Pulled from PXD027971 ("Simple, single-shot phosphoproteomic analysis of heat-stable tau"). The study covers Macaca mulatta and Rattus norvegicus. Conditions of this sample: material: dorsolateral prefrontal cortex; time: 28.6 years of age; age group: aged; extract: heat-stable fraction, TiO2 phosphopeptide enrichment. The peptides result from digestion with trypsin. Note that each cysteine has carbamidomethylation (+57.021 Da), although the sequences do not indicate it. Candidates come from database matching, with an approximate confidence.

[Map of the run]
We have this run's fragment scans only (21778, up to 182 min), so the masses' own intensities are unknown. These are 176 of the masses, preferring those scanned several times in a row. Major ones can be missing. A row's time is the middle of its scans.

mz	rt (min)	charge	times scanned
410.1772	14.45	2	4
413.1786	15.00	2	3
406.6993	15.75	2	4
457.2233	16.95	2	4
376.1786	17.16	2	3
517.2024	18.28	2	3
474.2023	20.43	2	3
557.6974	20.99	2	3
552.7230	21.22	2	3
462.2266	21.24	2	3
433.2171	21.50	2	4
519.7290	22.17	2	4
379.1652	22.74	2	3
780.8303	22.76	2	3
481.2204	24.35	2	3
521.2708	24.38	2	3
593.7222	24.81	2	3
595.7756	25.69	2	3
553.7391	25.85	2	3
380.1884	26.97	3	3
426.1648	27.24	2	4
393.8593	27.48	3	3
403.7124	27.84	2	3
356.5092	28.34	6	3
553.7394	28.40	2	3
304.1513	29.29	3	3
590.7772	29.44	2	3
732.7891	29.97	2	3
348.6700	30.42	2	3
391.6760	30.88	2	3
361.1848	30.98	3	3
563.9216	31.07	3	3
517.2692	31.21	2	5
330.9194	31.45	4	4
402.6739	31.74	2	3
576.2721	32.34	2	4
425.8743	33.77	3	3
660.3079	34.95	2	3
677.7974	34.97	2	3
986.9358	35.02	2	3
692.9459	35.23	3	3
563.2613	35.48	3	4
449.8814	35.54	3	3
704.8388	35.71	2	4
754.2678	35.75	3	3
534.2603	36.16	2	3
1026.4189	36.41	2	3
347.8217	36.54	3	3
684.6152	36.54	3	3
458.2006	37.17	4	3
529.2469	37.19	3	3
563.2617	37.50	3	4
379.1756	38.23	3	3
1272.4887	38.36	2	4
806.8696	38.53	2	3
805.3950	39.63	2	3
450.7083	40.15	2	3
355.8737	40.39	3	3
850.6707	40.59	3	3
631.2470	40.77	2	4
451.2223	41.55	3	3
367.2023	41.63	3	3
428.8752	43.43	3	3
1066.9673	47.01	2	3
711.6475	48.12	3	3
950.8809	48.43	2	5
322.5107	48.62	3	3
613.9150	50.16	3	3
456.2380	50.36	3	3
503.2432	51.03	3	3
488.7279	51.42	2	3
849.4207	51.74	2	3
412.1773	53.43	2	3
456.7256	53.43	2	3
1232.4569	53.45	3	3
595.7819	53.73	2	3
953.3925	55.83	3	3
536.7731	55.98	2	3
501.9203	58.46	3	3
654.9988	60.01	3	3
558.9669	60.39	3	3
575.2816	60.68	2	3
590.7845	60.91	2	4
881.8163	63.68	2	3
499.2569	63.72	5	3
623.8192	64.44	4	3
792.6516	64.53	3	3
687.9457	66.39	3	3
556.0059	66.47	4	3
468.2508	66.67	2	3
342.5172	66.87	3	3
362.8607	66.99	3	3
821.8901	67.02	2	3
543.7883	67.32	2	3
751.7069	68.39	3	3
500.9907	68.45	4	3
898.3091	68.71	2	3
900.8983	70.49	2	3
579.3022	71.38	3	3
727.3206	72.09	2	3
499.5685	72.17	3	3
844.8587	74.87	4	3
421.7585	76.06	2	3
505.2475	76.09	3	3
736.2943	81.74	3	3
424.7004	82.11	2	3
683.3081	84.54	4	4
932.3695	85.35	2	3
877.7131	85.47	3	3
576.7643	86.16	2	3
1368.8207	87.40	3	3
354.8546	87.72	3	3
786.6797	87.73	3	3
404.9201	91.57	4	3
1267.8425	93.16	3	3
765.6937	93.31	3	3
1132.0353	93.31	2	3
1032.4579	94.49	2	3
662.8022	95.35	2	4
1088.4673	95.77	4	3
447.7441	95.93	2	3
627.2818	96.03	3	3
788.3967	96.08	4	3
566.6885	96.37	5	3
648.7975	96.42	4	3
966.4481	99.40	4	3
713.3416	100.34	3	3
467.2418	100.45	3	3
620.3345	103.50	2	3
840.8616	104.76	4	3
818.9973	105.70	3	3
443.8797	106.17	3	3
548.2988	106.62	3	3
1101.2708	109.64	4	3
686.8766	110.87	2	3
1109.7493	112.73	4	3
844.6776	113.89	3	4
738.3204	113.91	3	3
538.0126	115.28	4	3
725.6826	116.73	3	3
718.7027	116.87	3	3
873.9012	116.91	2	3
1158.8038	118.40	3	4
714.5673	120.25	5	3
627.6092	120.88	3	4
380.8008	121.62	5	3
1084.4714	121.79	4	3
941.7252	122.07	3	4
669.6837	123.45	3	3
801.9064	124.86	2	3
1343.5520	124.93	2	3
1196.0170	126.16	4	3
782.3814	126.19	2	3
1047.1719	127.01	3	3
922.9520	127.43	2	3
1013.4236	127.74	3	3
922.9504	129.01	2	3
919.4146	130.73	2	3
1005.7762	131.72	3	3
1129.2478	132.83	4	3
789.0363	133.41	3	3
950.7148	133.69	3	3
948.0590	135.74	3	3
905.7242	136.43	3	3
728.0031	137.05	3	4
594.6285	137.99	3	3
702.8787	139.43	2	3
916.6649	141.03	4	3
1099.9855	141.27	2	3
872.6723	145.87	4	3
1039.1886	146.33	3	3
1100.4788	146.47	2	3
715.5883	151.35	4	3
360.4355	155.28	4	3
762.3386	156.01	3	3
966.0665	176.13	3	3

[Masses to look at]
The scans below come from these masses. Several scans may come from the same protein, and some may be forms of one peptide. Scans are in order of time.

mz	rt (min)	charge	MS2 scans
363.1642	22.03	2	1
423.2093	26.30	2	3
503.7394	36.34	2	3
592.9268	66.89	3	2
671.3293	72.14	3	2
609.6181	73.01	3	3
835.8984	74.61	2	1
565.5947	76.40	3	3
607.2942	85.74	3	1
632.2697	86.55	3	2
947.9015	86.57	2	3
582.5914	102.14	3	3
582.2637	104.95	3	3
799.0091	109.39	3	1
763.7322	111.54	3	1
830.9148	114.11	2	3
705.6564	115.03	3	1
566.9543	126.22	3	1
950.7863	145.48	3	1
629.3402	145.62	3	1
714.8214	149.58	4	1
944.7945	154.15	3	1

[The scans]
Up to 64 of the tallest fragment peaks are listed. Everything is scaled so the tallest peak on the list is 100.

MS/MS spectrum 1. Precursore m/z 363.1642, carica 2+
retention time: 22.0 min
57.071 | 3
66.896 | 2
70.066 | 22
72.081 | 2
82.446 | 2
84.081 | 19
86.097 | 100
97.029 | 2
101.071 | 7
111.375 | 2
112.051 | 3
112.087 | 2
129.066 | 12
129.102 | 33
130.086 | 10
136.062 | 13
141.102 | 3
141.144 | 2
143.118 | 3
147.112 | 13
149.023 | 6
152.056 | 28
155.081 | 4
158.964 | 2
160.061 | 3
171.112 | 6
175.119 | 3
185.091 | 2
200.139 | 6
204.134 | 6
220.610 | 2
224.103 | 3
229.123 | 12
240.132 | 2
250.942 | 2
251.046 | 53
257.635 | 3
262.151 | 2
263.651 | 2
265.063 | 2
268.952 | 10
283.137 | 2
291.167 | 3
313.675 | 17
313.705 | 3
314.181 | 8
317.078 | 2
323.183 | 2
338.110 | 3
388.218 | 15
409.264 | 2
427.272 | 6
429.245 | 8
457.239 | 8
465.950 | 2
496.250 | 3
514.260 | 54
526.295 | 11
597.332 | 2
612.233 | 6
Assigned peaks: 147.112 [y1 +K], 204.134 [y2 +G], 291.167 [y3 +S], 388.218 [y4 +P], 612.233 [y6 +GS[Phospho]], 171.112 [b2 +LG], 338.110 [b3 +S[Phospho]], 129.102 [y1-H2O], 130.086 [y1-NH3], 457.239 [y5-H3PO4], 229.123 [y5-H3PO4^2], 514.260 [y6-H3PO4], 257.635 [y6-H3PO4^2], 240.132 [b3-H3PO4], 143.118 [a2], 185.091 [PS internal], 70.066 [imm. P], 84.081 [imm. K-NH3], 86.097 [imm. L/I]
Peptide: LGS[Phospho]PSGK - 99%
Source protein: AHNAK nucleoprotein (AHNAK, F6S2X3)

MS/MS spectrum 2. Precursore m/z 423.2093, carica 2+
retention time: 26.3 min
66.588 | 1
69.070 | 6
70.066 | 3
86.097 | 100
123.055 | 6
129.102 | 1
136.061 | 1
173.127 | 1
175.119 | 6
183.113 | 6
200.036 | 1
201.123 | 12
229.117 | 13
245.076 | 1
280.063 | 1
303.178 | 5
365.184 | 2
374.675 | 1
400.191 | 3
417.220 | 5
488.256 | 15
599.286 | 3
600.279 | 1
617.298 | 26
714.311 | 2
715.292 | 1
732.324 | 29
Assigned peaks: 175.119 [y1 +R], 303.178 [y2 +Q], 417.220 [y3 +N], 488.256 [y4 +A], 617.298 [y5 +E], 732.324 [y6 +D], 229.117 [b2 +ID], 400.191 [y3-NH3], 599.286 [y5-H2O], 714.311 [y6-H2O], 715.292 [y6-NH3], 201.123 [a2], 245.076 [DE internal], 86.097 [imm. L/I]
Peptide: IDEANQR - 99%
Source protein: Synaptosomal-associated protein 25 (SNAP25, P60877)

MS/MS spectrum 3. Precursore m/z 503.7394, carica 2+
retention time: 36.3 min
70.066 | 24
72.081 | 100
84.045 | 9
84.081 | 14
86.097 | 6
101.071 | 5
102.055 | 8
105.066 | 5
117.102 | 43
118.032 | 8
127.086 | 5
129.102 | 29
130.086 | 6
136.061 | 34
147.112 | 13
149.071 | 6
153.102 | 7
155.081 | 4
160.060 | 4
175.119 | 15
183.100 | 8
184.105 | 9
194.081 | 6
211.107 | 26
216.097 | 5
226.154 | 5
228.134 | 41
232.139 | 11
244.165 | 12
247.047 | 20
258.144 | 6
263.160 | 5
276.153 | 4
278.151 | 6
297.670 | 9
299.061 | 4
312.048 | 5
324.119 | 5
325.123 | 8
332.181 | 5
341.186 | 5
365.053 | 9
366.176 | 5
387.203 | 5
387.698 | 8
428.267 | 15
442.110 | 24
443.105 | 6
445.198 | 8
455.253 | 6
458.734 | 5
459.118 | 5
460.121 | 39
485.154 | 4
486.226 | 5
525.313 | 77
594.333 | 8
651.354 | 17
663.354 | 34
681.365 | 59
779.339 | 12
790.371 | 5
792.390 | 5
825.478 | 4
Assigned peaks: 175.119 [y1 +R], 232.139 [y2 +G], 525.313 [y5 +PPV], 263.160 [y5^2], 779.339 [y7 +SS[Phospho]], 228.134 [b2 +VQ], 594.333 [y6-H3PO4], 297.670 [y6-H3PO4^2], 681.365 [y7-H3PO4], 341.186 [y7-H3PO4^2], 445.198 [y8-H2O^2], 211.107 [b2-NH3], 216.097 [QS internal], 70.066 [imm. P], 72.081 [imm. V], 84.045 [imm. Q-NH3], 101.071 [imm. Q]
Peptide: VQSS[Phospho]PPVGR - 98%
Source protein: Transforming acidic coiled-coil containing protein 2 (TACC2, A0A5F7ZJ61)

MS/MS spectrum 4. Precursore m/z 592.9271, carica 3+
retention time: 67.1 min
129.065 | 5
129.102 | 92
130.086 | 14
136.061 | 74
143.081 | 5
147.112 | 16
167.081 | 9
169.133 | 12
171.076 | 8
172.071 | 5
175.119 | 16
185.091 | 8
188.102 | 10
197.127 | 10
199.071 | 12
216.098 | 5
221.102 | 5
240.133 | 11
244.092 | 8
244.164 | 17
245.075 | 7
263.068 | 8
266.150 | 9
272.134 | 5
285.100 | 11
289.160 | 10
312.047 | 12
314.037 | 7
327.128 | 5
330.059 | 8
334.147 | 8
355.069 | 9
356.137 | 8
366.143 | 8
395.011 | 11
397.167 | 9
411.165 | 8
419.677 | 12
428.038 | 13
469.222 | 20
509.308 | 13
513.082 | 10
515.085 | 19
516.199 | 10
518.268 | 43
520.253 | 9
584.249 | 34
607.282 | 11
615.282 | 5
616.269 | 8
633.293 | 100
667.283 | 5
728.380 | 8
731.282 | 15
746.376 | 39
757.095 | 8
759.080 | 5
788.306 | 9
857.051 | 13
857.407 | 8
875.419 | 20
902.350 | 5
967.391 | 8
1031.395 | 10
Assigned peaks: 175.119 [y1 +R], 289.160 [y2 +N], 518.268 [y4 +TQ], 633.293 [y5 +D], 746.376 [y6 +I], 875.419 [y7 +E], 285.100 [b2 +HM[Oxidation]], 356.137 [b3 +A], 469.222 [b4 +L], 584.249 [b5 +D], 731.282 [b6 +M[Oxidation]], 366.143 [b6^2], 788.306 [b7 +G], 902.350 [b8 +N], 1031.395 [b9 +E], 516.199 [b9^2], 272.134 [y2-NH3], 615.282 [y5-H2O], 616.269 [y5-NH3], 857.407 [y7-H2O], 221.102 [b2-CH4SO], 520.253 [b5-CH4SO], 667.283 [b6-CH4SO], 967.391 [b9-CH4SO], 172.071 [GN internal], 216.098 [NE-CO internal], 244.092 [NE internal], 263.068 [DM[Oxidation] internal]
Peptide: HM[Oxidation]ALDM[Oxidation]GNEIDTQNR - 99%
Source protein: Synaptosomal-associated protein 25 (SNAP25, P60877)

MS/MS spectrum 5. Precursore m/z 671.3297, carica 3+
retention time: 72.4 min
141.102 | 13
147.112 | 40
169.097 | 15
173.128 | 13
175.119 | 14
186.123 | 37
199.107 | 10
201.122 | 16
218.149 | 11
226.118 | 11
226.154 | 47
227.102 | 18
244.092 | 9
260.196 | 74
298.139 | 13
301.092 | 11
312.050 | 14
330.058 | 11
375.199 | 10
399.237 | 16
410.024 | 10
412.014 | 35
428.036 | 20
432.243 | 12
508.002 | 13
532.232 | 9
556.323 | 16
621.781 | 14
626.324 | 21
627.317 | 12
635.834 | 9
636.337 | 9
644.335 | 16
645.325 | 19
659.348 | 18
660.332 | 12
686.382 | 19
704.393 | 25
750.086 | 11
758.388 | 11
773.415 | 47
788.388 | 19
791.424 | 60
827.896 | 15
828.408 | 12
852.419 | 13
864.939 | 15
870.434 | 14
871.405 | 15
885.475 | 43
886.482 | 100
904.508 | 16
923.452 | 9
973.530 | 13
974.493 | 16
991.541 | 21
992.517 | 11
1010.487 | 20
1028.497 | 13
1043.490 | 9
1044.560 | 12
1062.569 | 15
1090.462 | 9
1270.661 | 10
Assigned peaks: 147.112 [y1 +K], 260.196 [y2 +L], 432.243 [y4 +GD], 704.393 [y7 +GSK], 791.424 [y8 +S], 904.508 [y9 +I], 186.123 [b2 +GK], 399.237 [b5 +GGV], 644.335 [b8 +TGS], 870.434 [b10 +PE], 686.382 [y7-H2O], 773.415 [y8-H2O], 973.530 [y10-H3PO4], 1044.560 [y11-H3PO4], 1270.661 [y13-H3PO4], 635.834 [y13-H3PO4^2], 758.388 [y16-H3PO4^2], 864.939 [y19-H3PO4^2], 169.097 [b2-NH3], 226.118 [b3-NH3], 626.324 [b8-H2O], 852.419 [b10-H2O], 923.452 [b11-H2O], 1010.487 [b12-H3PO4], 1090.462 [b12-H2O], 827.896 [b19-H3PO4^2], 173.128 [VT-CO internal], 199.107 [PE-CO internal], 201.122 [VT internal], 227.102 [PE internal], 298.139 [PEA internal], 636.337 [y13-H3PO4^2 isotope]
Peptide: GKGGVTGSPEAS[Phospho]ISGSKGDLK - 45%; or GKGGVTGSPEASIS[Phospho]GSKGDLK - 30%; or GKGGVTGSPEASISGS[Phospho]KGDLK - 15%; or GKGGVTGS[Phospho]PEASISGSKGDLK - 5%
Source protein: AHNAK nucleoprotein (AHNAK, F6S2X3)

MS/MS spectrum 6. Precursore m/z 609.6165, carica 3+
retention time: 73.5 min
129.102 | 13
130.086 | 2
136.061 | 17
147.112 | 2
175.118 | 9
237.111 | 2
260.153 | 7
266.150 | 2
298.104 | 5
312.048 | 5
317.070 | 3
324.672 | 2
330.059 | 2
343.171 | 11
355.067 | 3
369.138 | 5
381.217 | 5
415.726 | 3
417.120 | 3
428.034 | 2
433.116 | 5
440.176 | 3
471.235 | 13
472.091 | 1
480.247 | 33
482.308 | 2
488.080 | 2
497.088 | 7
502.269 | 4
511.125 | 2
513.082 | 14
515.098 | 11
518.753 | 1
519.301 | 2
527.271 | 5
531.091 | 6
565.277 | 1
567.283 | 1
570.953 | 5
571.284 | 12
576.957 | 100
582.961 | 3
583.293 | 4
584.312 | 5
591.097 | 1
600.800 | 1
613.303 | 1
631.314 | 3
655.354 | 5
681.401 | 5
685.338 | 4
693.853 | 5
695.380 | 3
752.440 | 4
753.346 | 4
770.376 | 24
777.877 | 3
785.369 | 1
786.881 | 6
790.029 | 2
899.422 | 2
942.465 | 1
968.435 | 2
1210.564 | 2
Assigned peaks: 175.118 [y1 +R], 519.301 [y4 +STR], 260.153 [y4^2], 324.672 [y5^2 +E], 381.217 [y6^2 +L], 343.171 [b3 +RAD], 471.235 [b4 +Q], 584.312 [b5 +L], 655.354 [b6 +A], 770.376 [b7 +D], 899.422 [b8 +E], 502.269 [y4-NH3], 631.314 [y5-NH3], 415.726 [y7-H3PO4^2], 480.247 [y8-H3PO4^2], 693.853 [y12-H3PO4^2], 786.881 [y14-H3PO4^2], 567.283 [b5-NH3], 753.346 [b7-NH3], 968.435 [b9-H3PO4], 1210.564 [b11-H3PO4], 777.877 [b14-H3PO4^2], 576.957 [p-H3PO4^3]
Peptide: RADQLADES[Phospho]LESTRR - 99%
Source protein: Synaptosomal-associated protein 25 (SNAP25, P60877)

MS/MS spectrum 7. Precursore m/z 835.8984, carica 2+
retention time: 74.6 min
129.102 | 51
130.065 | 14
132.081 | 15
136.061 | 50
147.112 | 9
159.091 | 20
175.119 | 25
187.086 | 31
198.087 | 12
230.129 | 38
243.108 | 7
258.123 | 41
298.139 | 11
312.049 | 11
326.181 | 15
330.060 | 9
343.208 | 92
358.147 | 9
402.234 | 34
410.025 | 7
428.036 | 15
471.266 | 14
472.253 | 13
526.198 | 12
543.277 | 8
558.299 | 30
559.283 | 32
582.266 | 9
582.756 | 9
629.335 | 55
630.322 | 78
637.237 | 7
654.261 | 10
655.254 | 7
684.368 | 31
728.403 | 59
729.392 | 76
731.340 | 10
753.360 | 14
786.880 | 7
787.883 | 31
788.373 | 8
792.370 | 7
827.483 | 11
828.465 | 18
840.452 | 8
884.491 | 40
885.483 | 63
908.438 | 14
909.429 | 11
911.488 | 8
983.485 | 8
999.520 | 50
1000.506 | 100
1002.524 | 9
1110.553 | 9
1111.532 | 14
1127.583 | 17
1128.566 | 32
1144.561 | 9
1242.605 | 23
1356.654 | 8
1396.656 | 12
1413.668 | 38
Assigned peaks: 175.119 [y1 +R], 343.208 [y3 +PA], 472.253 [y4 +Q[Deamidated]], 559.283 [y5 +S], 630.322 [y6 +A], 729.392 [y7 +V], 828.465 [y8 +V], 885.483 [y9 +G], 1000.506 [y10 +D], 1128.566 [y11 +Q], 1242.605 [y12 +N], 1356.654 [y13 +N], 1413.668 [y14 +G], 258.123 [b2 +AW], 326.181 [y3-NH3], 983.485 [y10-NH3], 1110.553 [y11-H2O], 1111.532 [y11-NH3], 1396.656 [y14-NH3], 526.198 [b5-NH3], 654.261 [b6-NH3], 230.129 [a2], 243.108 [NQ internal], 298.139 [Q[Deamidated]PA internal], 159.091 [imm. W]
Peptide: AWGNNQDGVVASQ[Deamidated]PAR - 90%
Source protein: Synaptosomal-associated protein 25 (SNAP25, P60877)

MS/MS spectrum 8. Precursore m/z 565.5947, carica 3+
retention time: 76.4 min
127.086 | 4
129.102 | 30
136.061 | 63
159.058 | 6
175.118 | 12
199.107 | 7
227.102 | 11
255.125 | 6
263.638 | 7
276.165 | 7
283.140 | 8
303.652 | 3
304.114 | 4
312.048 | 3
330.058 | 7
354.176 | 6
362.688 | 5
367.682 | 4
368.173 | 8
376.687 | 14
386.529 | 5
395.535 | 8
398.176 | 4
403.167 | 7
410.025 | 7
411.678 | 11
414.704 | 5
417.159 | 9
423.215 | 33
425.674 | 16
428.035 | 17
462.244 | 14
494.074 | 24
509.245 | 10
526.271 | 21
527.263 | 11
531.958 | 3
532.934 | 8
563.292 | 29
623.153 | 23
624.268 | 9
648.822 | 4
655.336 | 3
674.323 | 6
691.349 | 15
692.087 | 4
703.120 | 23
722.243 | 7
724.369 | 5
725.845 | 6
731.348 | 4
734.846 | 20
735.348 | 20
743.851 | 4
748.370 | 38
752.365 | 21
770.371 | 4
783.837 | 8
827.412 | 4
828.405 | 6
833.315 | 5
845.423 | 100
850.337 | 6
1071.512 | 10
Assigned peaks: 175.118 [y1 +R], 276.165 [y2 +T], 462.244 [y3 +W], 563.292 [y4 +T], 691.349 [y5 +Q], 748.370 [y6 +G], 845.423 [y7 +P], 423.215 [y7^2], 1071.512 [y9 +PE], 783.837 [y13^2], 850.337 [b7], 425.674 [b7^2], 674.323 [y5-NH3], 731.348 [y6-NH3], 827.412 [y7-H2O], 414.704 [y7-NH3^2], 527.263 [y9-H2O^2], 648.822 [y11-H3PO4^2], 734.846 [y13-H3PO4^2], 283.140 [b3-H2O], 526.271 [b5-H3PO4], 263.638 [b5-H3PO4^2], 304.114 [b5-NH3^2], 752.365 [b7-H3PO4], 833.315 [b7-NH3], 376.687 [b7-H3PO4^2], 417.159 [b7-NH3^2], 532.934 [p-H3PO4^3], 199.107 [PE-CO internal], 227.102 [PE internal], 735.348 [y13-H3PO4^2 isotope]
Peptide: KGDRS[Phospho]PEPGQTWTR - 99%
Source protein: AHNAK nucleoprotein (AHNAK, F6S2X3)

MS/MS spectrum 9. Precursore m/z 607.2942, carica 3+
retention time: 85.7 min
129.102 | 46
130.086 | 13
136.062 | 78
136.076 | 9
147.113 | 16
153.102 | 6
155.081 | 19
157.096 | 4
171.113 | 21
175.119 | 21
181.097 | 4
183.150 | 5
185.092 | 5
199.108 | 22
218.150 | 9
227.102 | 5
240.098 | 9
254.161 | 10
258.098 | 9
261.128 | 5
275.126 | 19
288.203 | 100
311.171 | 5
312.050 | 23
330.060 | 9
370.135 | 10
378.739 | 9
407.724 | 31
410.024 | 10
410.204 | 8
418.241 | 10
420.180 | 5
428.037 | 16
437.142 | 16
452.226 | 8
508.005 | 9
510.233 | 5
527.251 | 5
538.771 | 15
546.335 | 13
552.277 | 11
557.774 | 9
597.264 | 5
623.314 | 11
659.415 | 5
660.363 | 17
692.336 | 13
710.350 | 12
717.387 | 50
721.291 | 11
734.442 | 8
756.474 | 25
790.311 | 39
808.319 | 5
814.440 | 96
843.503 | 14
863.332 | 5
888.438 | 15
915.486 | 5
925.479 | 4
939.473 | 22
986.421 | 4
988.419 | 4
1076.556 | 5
Assigned peaks: 175.119 [y1 +R], 288.203 [y2 +I], 660.363 [y6], 717.387 [y7 +G], 814.440 [y8 +P], 407.724 [y8^2], 915.486 [y9 +T], 721.291 [b8], 808.319 [b9 +S], 552.277 [b7-H3PO4], 623.314 [b8-H3PO4], 710.350 [b9-H3PO4], 790.311 [b9-H2O], 988.419 [b11-H2O], 183.150 [a2], 155.081 [PG internal], 157.096 [SP-CO internal], 171.113 [AV internal], 181.097 [PT-H2O internal], 185.092 [SP internal], 199.108 [PT internal]
Peptide: LPS[Phospho]GSGAASPTPGSAVDIR - 50%; or LPSGS[Phospho]GAASPTPGSAVDIR - 45%
Source protein: AHNAK nucleoprotein (AHNAK, F6S2X3)

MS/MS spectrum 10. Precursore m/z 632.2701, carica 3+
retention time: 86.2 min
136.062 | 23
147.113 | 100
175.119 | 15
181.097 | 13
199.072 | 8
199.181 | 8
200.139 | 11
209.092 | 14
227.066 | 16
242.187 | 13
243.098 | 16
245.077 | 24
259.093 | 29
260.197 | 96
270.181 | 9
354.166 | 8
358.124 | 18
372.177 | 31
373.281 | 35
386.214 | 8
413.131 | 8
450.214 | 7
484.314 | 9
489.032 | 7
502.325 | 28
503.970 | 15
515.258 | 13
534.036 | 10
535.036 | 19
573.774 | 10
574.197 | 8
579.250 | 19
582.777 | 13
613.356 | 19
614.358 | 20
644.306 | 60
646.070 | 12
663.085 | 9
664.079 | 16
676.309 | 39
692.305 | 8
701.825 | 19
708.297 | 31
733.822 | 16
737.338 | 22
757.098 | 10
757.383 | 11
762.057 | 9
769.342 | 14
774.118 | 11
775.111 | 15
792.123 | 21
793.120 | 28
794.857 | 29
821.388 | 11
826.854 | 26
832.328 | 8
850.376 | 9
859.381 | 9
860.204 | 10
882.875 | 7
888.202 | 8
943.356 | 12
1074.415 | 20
Assigned peaks: 175.119 [y1 +R], 450.214 [y3 +M[Oxidation]Q], 579.250 [y4 +E], 708.297 [y5 +E], 821.388 [y6 +L], 676.309 [y10^2], 733.822 [y11^2 +D], 769.342 [y12^2 +A], 826.854 [y13^2 +D], 243.098 [b2 +[Acetyl]-AE], 358.124 [b3 +D], 1074.415 [b9], 386.214 [y3-CH4SO], 515.258 [y4-CH4SO], 757.383 [y6-CH4SO], 644.306 [y10-CH4SO^2], 701.825 [y11-CH4SO^2], 737.338 [y12-CH4SO^2], 794.857 [y13-CH4SO^2]
Peptide: [Acetyl]-AEDADMRNELEEM[Oxidation]QR - 99%
Source protein: Synaptosomal-associated protein 25 (SNAP25, P60877)

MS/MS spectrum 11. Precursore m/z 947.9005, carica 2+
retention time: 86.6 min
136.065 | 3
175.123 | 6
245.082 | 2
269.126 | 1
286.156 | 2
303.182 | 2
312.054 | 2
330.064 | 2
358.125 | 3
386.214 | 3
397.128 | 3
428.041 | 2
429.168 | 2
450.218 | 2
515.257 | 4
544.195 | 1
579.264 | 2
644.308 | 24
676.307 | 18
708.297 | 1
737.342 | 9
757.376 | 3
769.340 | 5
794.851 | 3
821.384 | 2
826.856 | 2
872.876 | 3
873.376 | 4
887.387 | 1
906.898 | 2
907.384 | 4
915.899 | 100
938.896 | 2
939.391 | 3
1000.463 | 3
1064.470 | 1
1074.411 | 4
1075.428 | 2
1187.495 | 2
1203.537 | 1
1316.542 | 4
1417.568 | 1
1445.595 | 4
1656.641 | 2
Same neutral mass as scan 10, in a different charge state and at about the same time. Recurring here: scan 10's b9, y3, y4, y5, y6, y10^2, y12^2 and y13^2.
Assigned peaks: 303.182 [y2 +QR], 450.218 [y3 +M[Oxidation]], 579.264 [y4 +E], 708.297 [y5 +E], 821.384 [y6 +L], 1064.470 [y8 +NE], 676.307 [y10^2 +MR], 769.340 [y12^2 +AD], 826.856 [y13^2 +D], 358.125 [b3 +[Acetyl]-AED], 429.168 [b4 +A], 544.195 [b5 +D], 1074.411 [b9], 1187.495 [b10 +L], 1316.542 [b11 +E], 1445.595 [b12 +E], 286.156 [y2-NH3], 386.214 [y3-CH4SO], 515.257 [y4-CH4SO], 1203.537 [y9-NH3], 644.308 [y10-CH4SO^2], 737.342 [y12-CH4SO^2], 794.851 [y13-CH4SO^2], 915.899 [p-CH4SO^2], 938.896 [p-H2O^2], 939.391 [p-NH3^2]
Peptide: [Acetyl]-AEDADMRNELEEM[Oxidation]QR - 99%
Source protein: Synaptosomal-associated protein 25 (SNAP25, P60877)

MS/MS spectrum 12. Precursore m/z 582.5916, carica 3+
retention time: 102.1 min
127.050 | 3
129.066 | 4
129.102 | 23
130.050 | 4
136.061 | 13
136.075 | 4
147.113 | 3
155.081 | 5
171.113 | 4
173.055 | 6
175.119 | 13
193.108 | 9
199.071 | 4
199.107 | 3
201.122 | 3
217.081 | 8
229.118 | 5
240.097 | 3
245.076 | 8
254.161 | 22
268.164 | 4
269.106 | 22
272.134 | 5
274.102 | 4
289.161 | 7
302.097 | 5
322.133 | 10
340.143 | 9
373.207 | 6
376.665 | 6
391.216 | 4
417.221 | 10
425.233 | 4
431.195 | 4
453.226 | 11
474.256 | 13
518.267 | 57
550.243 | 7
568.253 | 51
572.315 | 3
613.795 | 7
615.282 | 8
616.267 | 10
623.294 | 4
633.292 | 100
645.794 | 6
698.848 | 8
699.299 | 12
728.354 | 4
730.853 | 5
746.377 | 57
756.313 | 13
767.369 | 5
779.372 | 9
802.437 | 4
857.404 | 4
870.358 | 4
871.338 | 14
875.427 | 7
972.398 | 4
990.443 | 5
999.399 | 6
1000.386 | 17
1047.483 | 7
Against scan 4, this peptide measures about 31.01 Da lighter. Shared peaks include that scan's y1, y2, y4, y5, y6 and y7. Moved by the same mass: that scan's b8 to 871.338, b9 to 1000.386.
Assigned peaks: 175.119 [y1 +R], 289.161 [y2 +N], 417.221 [y3 +Q], 518.267 [y4 +T], 633.292 [y5 +D], 746.377 [y6 +I], 875.427 [y7 +E], 990.443 [y8 +N[Deamidated]], 269.106 [b2 +HM], 340.143 [b3 +A], 453.226 [b4 +L], 568.253 [b5 +D], 699.299 [b6 +M], 756.313 [b7 +G], 871.338 [b8 +N[Deamidated]], 1000.386 [b9 +E], 272.134 [y2-NH3], 615.282 [y5-H2O], 616.267 [y5-NH3], 857.404 [y7-H2O], 322.133 [b3-H2O], 550.243 [b5-H2O], 425.233 [a4], 173.055 [GN[Deamidated] internal], 199.071 [DT-H2O internal], 201.122 [LD-CO internal], 217.081 [DT internal], 229.118 [LD internal], 245.076 [N[Deamidated]E internal], 302.097 [GN[Deamidated]E internal], 431.195 [MALD internal]
Peptide: HMALDMGN[Deamidated]EIDTQNR - 99%
Source protein: Synaptosomal-associated protein 25 (SNAP25, P60877)

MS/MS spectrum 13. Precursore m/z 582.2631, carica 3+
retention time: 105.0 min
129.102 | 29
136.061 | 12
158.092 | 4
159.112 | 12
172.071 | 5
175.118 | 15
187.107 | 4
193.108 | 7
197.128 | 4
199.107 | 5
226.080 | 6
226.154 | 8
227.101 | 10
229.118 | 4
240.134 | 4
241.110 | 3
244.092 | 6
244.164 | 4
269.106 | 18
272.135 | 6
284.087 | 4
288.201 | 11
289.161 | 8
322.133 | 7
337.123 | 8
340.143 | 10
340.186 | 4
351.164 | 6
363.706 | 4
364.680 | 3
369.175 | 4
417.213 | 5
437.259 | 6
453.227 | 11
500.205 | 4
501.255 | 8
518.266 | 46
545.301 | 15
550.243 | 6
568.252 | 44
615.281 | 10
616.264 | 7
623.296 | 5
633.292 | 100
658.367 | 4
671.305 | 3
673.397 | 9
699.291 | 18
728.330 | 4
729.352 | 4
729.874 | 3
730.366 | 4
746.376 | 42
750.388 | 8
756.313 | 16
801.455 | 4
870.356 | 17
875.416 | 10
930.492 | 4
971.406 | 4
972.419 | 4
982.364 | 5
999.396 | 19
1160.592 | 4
Against scan 12, this peptide measures about 0.99 Da lighter. The peaks in common include scan 12's b6, b7, y1, y2, y4, y5, y6 and y7. Moved by the same mass: scan 12's b8 to 870.356, b9 to 999.396.
Assigned peaks: 175.118 [y1 +R], 289.161 [y2 +N], 518.266 [y4 +TQ], 633.292 [y5 +D], 746.376 [y6 +I], 875.416 [y7 +E], 269.106 [b2 +HM], 340.143 [b3 +A], 453.227 [b4 +L], 568.252 [b5 +D], 699.291 [b6 +M], 756.313 [b7 +G], 870.356 [b8 +N], 999.396 [b9 +E], 500.205 [b9^2], 158.092 [y1-NH3], 272.135 [y2-NH3], 615.281 [y5-H2O], 616.264 [y5-NH3], 729.352 [y6-NH3], 322.133 [b3-H2O], 550.243 [b5-H2O], 982.364 [b9-NH3], 241.110 [a2], 971.406 [a9], 172.071 [GN internal], 226.080 [NE-H2O internal], 229.118 [LD internal], 244.092 [NE internal]
Peptide: HMALDMGNEIDTQNR - 99%
Source protein: Synaptosomal-associated protein 25 (SNAP25, P60877)

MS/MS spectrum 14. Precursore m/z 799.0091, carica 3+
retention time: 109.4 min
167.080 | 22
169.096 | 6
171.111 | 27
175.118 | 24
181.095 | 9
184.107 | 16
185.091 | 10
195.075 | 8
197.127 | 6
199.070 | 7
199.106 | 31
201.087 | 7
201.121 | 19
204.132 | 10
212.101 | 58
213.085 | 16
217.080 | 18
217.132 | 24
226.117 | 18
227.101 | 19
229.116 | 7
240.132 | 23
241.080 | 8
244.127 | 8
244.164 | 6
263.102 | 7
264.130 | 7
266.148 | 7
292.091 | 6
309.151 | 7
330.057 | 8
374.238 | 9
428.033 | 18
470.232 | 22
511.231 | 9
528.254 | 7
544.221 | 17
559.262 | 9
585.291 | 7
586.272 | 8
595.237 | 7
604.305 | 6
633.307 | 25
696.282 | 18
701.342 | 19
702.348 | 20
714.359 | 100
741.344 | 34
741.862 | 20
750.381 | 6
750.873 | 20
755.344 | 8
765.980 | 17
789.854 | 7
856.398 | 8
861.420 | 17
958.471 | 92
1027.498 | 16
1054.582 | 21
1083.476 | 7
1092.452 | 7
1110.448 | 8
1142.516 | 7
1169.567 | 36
Assigned peaks: 204.132 [y2 +GK], 470.232 [y4 +HE], 309.151 [y5^2 +F], 714.359 [y6 +P], 861.420 [y7 +F], 958.471 [y8 +P], 1169.567 [y10 +PN], 585.291 [y10^2], 199.106 [b2 +TP], 544.221 [b5 +TDE], 181.095 [b2-H2O], 171.111 [a2], 755.344 [PFPFHE internal]
Peptide: TPTDEST[Phospho]PTSEPNPFPFHEGK - 45%; or TPTDES[Phospho]TPTSEPNPFPFHEGK - 20%; or TPTDESTPTS[Phospho]EPNPFPFHEGK - 10%; or TPTDESTPT[Phospho]SEPNPFPFHEGK - 10%
Source protein: Ankyrin-3 (EGK_19834, G7N2F0)

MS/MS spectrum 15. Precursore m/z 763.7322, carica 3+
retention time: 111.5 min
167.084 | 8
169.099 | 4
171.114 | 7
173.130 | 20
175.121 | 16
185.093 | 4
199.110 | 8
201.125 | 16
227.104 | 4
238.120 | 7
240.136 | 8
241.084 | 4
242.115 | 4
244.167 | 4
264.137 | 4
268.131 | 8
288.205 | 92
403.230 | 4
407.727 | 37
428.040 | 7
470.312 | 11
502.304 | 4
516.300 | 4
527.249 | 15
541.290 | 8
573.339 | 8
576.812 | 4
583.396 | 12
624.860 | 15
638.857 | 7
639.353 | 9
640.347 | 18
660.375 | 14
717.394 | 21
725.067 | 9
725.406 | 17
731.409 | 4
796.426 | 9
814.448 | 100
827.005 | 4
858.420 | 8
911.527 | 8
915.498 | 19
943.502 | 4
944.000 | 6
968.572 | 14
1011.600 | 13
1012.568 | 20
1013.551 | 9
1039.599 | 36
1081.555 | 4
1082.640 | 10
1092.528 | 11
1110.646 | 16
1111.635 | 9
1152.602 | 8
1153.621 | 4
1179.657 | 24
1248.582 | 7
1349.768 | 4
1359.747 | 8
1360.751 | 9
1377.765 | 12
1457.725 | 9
Assigned peaks: 175.121 [y1 +R], 288.205 [y2 +I], 403.230 [y3 +D], 502.304 [y4 +V], 573.339 [y5 +A], 660.375 [y6 +S], 717.394 [y7 +G], 814.448 [y8 +P], 407.727 [y8^2], 915.498 [y9 +T], 201.125 [b2 +TV], 470.312 [b4 +IR], 583.396 [b5 +L], 911.527 [b9], 1039.599 [b11 +GA], 1110.646 [b12 +A], 541.290 [y11-H3PO4^2], 1152.602 [y12-H3PO4], 576.812 [y12-H3PO4^2], 1179.657 [b13-H3PO4], 638.857 [b14-H3PO4^2], 1377.765 [b15-H3PO4], 1457.725 [b15-H2O], 173.130 [a2], 1011.600 [a11], 1082.640 [a12], 167.084 [PS-H2O internal], 171.114 [AV internal], 185.093 [PS internal], 199.110 [PT internal], 242.115 [PSG internal], 527.249 [PGSAVD internal], 639.353 [b14-H3PO4^2 isotope]
Peptide: TVIRLPSGSGAAS[Phospho]PTPGSAVDIR - 90%
Source protein: AHNAK nucleoprotein (AHNAK, F6S2X3)

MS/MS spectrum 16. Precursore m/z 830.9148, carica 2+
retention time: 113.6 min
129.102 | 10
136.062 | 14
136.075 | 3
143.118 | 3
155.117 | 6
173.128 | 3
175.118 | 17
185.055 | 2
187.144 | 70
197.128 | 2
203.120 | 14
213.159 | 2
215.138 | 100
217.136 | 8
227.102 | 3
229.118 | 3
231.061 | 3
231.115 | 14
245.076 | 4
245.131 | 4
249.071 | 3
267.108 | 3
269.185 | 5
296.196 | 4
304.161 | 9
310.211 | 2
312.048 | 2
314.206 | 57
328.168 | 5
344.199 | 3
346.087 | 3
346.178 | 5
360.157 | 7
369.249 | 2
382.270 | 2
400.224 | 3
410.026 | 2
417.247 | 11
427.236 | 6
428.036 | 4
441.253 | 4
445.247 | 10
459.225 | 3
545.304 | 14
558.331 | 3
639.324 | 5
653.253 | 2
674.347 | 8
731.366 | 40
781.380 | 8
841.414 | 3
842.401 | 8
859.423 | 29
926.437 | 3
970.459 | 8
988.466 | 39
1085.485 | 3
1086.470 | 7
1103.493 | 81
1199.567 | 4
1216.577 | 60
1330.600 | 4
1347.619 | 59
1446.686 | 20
Assigned peaks: 175.118 [y1 +R], 304.161 [y2 +E], 417.247 [y3 +L], 545.304 [y4 +Q], 674.347 [y5 +E], 731.366 [y6 +G], 859.423 [y7 +Q], 988.466 [y8 +E], 1103.493 [y9 +D], 1216.577 [y10 +L], 1347.619 [y11 +M], 1446.686 [y12 +V], 215.138 [b2 +TL], 314.206 [b3 +V], 445.247 [b4 +M], 558.331 [b5 +L], 841.414 [y7-H2O], 842.401 [y7-NH3], 1085.485 [y9-H2O], 1086.470 [y9-NH3], 1330.600 [y11-NH3], 197.128 [b2-H2O], 296.196 [b3-H2O], 427.236 [b4-H2O], 970.459 [b9-NH3], 187.144 [a2], 203.120 [VM-CO internal], 213.159 [LV internal], 217.136 [ML-CO internal], 229.118 [LD internal], 231.115 [VM internal], 245.076 [DE internal], 245.131 [ML internal], 344.199 [LVM internal], 360.157 [MLD internal], 459.225 [VMLD internal]
Peptide: TLVMLDEQGEQLER - 99%
Source protein: Synaptosomal-associated protein 25 (SNAP25, P60877)

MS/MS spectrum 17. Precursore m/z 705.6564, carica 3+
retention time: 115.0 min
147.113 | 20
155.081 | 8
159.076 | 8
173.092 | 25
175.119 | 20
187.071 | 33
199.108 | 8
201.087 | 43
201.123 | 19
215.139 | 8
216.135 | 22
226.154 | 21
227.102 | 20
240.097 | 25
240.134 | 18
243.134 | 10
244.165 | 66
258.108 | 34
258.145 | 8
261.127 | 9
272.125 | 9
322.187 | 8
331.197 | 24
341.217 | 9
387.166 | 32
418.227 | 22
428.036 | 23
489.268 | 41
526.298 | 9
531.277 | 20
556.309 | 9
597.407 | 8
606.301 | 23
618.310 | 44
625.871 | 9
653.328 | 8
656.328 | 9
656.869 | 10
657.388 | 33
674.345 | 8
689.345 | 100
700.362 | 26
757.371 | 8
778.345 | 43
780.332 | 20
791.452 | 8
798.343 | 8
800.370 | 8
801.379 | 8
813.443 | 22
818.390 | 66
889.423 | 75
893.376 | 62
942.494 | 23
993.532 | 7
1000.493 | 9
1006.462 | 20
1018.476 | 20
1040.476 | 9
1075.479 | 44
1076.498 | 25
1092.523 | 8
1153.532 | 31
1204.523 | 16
Assigned peaks: 147.113 [y1 +K], 244.165 [y2 +P], 331.197 [y3 +S], 418.227 [y4 +S], 489.268 [y5 +A], 618.310 [y6 +E], 689.345 [y7 +A], 818.390 [y8 +E], 889.423 [y9 +A], 1018.476 [y10 +E], 1075.479 [y11 +G], 1204.523 [y12 +E], 798.343 [b8], 1040.476 [b10 +LE], 226.154 [y2-H2O], 800.370 [y8-H2O], 556.309 [b6-H3PO4], 700.362 [b8-H3PO4], 780.332 [b8-H2O], 813.443 [b9-H3PO4], 942.494 [b10-H3PO4], 159.076 [AS internal], 173.092 [EA-CO internal], 187.071 [EG internal], 201.087 [EA internal], 201.123 [SL internal], 215.139 [LE-CO internal], 216.135 [SK internal], 240.097 [GEA-H2O internal], 240.134 [SLG-H2O internal], 243.134 [LE internal], 258.108 [GEA internal], 258.145 [SLG internal], 272.125 [AEA internal], 801.379 [y8-H2O isotope]
Peptide: S[Phospho]SKASLGSLEGEAEAEASSPK - 40%; or SSKAS[Phospho]LGSLEGEAEAEASSPK - 35%; or SS[Phospho]KASLGSLEGEAEAEASSPK - 20%
Source protein: AHNAK nucleoprotein (AHNAK, F6S2X3)

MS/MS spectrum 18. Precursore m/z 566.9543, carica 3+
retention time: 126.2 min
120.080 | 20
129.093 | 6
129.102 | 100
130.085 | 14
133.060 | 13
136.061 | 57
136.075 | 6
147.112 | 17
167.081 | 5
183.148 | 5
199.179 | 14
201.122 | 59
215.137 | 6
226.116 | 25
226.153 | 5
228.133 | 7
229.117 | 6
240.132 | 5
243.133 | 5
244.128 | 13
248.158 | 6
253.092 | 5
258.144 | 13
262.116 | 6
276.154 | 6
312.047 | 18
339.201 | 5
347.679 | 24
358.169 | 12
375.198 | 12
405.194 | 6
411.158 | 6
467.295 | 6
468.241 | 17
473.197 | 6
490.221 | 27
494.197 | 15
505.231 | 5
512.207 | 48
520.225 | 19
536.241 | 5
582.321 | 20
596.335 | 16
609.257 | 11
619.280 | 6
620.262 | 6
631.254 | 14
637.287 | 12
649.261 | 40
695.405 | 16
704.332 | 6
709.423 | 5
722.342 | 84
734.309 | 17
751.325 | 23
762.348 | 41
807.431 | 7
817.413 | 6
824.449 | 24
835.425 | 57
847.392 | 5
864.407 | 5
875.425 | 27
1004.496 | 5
Assigned peaks: 133.060 [y1 +N], 375.198 [y3 +KN], 490.221 [y4 +D], 637.287 [y5 +F], 751.325 [y6 +N], 864.407 [y7 +L], 512.207 [b5], 609.257 [b6 +P], 722.342 [b7 +I], 835.425 [b8 +I], 358.169 [y3-NH3], 473.197 [y4-NH3], 619.280 [y5-H2O], 620.262 [y5-NH3], 734.309 [y6-NH3], 847.392 [y7-NH3], 494.197 [b5-H2O], 704.332 [b7-H2O], 817.413 [b8-H2O], 807.431 [a8], 411.158 [TGHD internal], 120.080 [imm. F]
Peptide: TTGHDPIILNFDKNN - 99%
Source protein: PrdX deacylase domain-containing protein 1 (LOC718926, F6QKH0)

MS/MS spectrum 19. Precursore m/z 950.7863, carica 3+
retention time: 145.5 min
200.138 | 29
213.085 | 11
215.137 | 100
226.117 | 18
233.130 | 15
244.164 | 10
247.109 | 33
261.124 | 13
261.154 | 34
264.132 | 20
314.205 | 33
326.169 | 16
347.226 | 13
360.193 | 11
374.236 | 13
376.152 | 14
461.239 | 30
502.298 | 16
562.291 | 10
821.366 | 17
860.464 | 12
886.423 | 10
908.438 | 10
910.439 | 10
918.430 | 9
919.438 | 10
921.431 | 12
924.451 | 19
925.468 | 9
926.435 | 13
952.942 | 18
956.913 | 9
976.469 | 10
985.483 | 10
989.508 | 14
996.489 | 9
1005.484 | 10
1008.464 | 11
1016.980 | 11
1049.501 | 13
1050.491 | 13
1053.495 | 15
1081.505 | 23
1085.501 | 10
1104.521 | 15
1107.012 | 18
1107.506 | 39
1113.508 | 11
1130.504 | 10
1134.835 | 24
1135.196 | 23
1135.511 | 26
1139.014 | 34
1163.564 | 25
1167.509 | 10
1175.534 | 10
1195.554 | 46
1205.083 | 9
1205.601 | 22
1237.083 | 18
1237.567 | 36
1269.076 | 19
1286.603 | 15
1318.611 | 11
Assigned peaks: 261.154 [y2 +NK], 374.236 [y3 +I], 502.298 [y4 +Q], 821.366 [y7 +GM[Oxidation]D], 924.451 [y15^2], 952.942 [y16^2 +G], 1016.980 [y17^2 +Q], 1081.505 [y18^2 +E], 1139.014 [y19^2 +D], 1195.554 [y20^2 +L], 1269.076 [y21^2 +M[Oxidation]], 1318.611 [y22^2 +V], 215.137 [b2 +TL], 314.205 [b3 +V], 461.239 [b4 +M[Oxidation]], 886.423 [y8-CH4SO], 1175.534 [y10-NH3], 1008.464 [y17-NH3^2], 1049.501 [y18-CH4SO^2], 1107.012 [y19-CH4SO^2], 1130.504 [y19-NH3^2], 1286.603 [b22-H2O^2], 233.130 [M[Oxidation]L-CO internal], 247.109 [VM[Oxidation] internal], 261.124 [M[Oxidation]L internal], 360.193 [LVM[Oxidation] internal], 376.152 [M[Oxidation]LD internal], 1107.506 [y19-CH4SO^2 isotope]
Peptide: TLVM[Oxidation]LDEQGEQLERIEEGM[Oxidation]DQINK - 99%
Source protein: Synaptosomal-associated protein 25 (SNAP25, P60877)

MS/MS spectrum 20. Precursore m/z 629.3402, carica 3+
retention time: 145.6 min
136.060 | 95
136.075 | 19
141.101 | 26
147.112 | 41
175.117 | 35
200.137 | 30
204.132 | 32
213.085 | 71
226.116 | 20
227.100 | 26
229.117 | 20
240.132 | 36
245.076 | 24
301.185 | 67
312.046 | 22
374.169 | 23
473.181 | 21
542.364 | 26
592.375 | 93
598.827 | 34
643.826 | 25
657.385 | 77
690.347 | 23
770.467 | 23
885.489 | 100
Assigned peaks: 147.112 [y1 +K], 301.185 [y3 +GP], 542.364 [y5 +LK], 657.385 [y6 +D], 770.467 [y7 +L], 885.489 [y8 +D], 598.827 [y11^2 +PDV], 690.347 [b6], 592.375 [b6-H3PO4], 141.101 [a2], 213.085 [PD internal], 229.117 [DL internal]
Peptide: APKIS[Phospho]IPDVDLDLKGPK - 90%
Source protein: AHNAK nucleoprotein (AHNAK, F6S2X3)

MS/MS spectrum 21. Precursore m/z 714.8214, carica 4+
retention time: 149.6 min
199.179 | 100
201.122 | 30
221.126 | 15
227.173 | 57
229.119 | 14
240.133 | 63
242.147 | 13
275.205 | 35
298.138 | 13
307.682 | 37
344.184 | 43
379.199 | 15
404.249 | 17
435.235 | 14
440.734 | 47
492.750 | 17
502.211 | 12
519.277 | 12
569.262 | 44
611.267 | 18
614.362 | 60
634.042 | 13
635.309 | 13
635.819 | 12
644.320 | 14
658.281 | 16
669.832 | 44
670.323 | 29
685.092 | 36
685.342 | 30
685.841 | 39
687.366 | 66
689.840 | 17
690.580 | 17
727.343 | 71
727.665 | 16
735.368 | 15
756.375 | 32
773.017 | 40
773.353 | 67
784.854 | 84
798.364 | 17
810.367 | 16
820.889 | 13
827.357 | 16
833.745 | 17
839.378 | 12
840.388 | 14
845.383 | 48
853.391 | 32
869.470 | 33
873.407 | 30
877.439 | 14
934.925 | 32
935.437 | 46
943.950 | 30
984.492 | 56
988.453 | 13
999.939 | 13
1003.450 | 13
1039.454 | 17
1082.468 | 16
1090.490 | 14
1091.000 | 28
Assigned peaks: 611.267 [y5], 440.734 [y7^2 +LR], 669.832 [y11^2], 727.343 [y12^2 +D], 784.854 [y13^2 +D], 853.391 [y14^2 +H], 569.262 [y14^3], 934.925 [y15^2 +Y], 658.281 [y21^4], 227.173 [b2 +LL], 988.453 [b8], 840.388 [b21^3], 1090.490 [y18-H3PO4^2], 199.179 [a2], 1091.000 [y18-H3PO4^2 isotope]
Peptide: LLSQHS[Phospho]IEYHDDELSELRGESYR - 75%; or LLS[Phospho]QHSIEYHDDELSELRGESYR - 10%
Source protein: Ankyrin-3 (EGK_19834, G7N2F0)

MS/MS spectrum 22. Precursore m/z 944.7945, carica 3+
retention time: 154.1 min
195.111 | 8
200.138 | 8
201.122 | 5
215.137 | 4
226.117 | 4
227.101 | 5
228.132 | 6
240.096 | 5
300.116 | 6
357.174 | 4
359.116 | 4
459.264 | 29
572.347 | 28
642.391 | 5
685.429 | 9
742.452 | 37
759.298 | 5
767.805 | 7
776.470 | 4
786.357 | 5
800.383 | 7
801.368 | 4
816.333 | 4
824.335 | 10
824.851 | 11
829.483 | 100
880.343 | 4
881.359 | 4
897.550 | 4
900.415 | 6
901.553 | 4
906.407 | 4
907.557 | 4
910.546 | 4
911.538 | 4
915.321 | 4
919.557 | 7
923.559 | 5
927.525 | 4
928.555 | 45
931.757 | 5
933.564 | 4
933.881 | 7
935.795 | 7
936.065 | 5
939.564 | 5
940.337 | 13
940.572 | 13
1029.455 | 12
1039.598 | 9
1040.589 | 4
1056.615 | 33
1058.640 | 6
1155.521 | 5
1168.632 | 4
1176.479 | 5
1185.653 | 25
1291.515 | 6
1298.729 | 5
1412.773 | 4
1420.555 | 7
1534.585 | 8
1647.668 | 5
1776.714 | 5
Assigned peaks: 459.264 [y4], 572.347 [y5 +I], 685.429 [y6 +I], 742.452 [y7 +G], 829.483 [y8 +S], 928.555 [y9 +V], 1056.615 [y10 +Q], 1185.653 [y11 +E], 1298.729 [y12 +L], 1412.773 [y13 +N], 201.122 [b2 +VT], 786.357 [b7], 900.415 [b8 +N], 1029.455 [b9 +E], 1176.479 [b10 +M[Oxidation]], 1291.515 [b11 +D], 1420.555 [b12 +E], 1534.585 [b13 +N], 767.805 [b13^2], 1647.668 [b14 +L], 824.335 [b14^2], 1776.714 [b15 +E], 910.546 [y9-H2O], 911.538 [y9-NH3], 1039.598 [y10-NH3], 1168.632 [y11-NH3], 759.298 [b13-NH3^2], 880.343 [b15-NH3^2], 200.138 [NL-CO internal], 228.132 [NL internal], 357.174 [ENL internal], 359.116 [DEN internal]
Peptide: VTNDARENEM[Oxidation]DENLEQVSGIIGNLR - 90%
Source protein: Synaptosomal-associated protein 25 (SNAP25, P60877)

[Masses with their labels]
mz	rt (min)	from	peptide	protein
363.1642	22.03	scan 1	LGS[Phospho]PSGK	AHNAK
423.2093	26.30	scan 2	IDEANQR	SNAP25
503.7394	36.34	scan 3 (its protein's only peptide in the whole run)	VQSS[Phospho]PPVGR	TACC2 (rests on one peptide)
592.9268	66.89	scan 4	HM[Oxidation]ALDM[Oxidation]GNEIDTQNR	SNAP25
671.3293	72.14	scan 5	GKGGVTGSPEAS[Phospho]ISGSKGDLK (site uncertain)	AHNAK
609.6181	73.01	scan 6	RADQLADES[Phospho]LESTRR	SNAP25
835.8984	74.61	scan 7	AWGNNQDGVVASQ[Deamidated]PAR	SNAP25
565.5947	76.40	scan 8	KGDRS[Phospho]PEPGQTWTR	AHNAK
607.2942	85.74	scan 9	LPS[Phospho]GSGAASPTPGSAVDIR (site uncertain)	AHNAK
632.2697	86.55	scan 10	[Acetyl]-AEDADMRNELEEM[Oxidation]QR	SNAP25
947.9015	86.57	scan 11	[Acetyl]-AEDADMRNELEEM[Oxidation]QR	SNAP25
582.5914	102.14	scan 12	HMALDMGN[Deamidated]EIDTQNR	SNAP25
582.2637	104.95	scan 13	HMALDMGNEIDTQNR	SNAP25
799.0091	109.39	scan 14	TPTDEST[Phospho]PTSEPNPFPFHEGK (site uncertain)	Ankyrin-3 (G7N2F0)
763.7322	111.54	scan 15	TVIRLPSGSGAAS[Phospho]PTPGSAVDIR	AHNAK
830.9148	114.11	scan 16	TLVMLDEQGEQLER	SNAP25
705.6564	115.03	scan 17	S[Phospho]SKASLGSLEGEAEAEASSPK (site uncertain)	AHNAK
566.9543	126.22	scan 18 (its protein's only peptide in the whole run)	TTGHDPIILNFDKNN	PrdX deacylase domain-containing protein 1 (F6QKH0) (rests on one peptide)
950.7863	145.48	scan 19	TLVM[Oxidation]LDEQGEQLERIEEGM[Oxidation]DQINK	SNAP25
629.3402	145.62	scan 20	APKIS[Phospho]IPDVDLDLKGPK	AHNAK
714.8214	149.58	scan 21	LLSQHS[Phospho]IEYHDDELSELRGESYR (site uncertain)	Ankyrin-3 (G7N2F0)
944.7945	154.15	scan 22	VTNDARENEM[Oxidation]DENLEQVSGIIGNLR	SNAP25

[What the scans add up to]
- Scans 1, 5, 8, 9, 15, 17 and 20: 7 peptides of AHNAK nucleoprotein (AHNAK, F6S2X3). These scans cover residues 90-103, 205-227, 559-565, 4781-4797 and 5659-5700 of its 5825 residues.
- Scans 2, 4, 6, 7, 10, 11, 12, 13, 16, 19 and 22: 8 peptides of Synaptosomal-associated protein 25 (SNAP25, P60877). These scans cover residues 2-31, 46-69, 104-119, 137-176 and 192-198 of its 206 residues.
- Scans 14 and 21: 2 peptides of Ankyrin-3 (EGK_19834, G7N2F0). These scans cover residues 2440-2462 and 3587-3607 of its 4376 residues.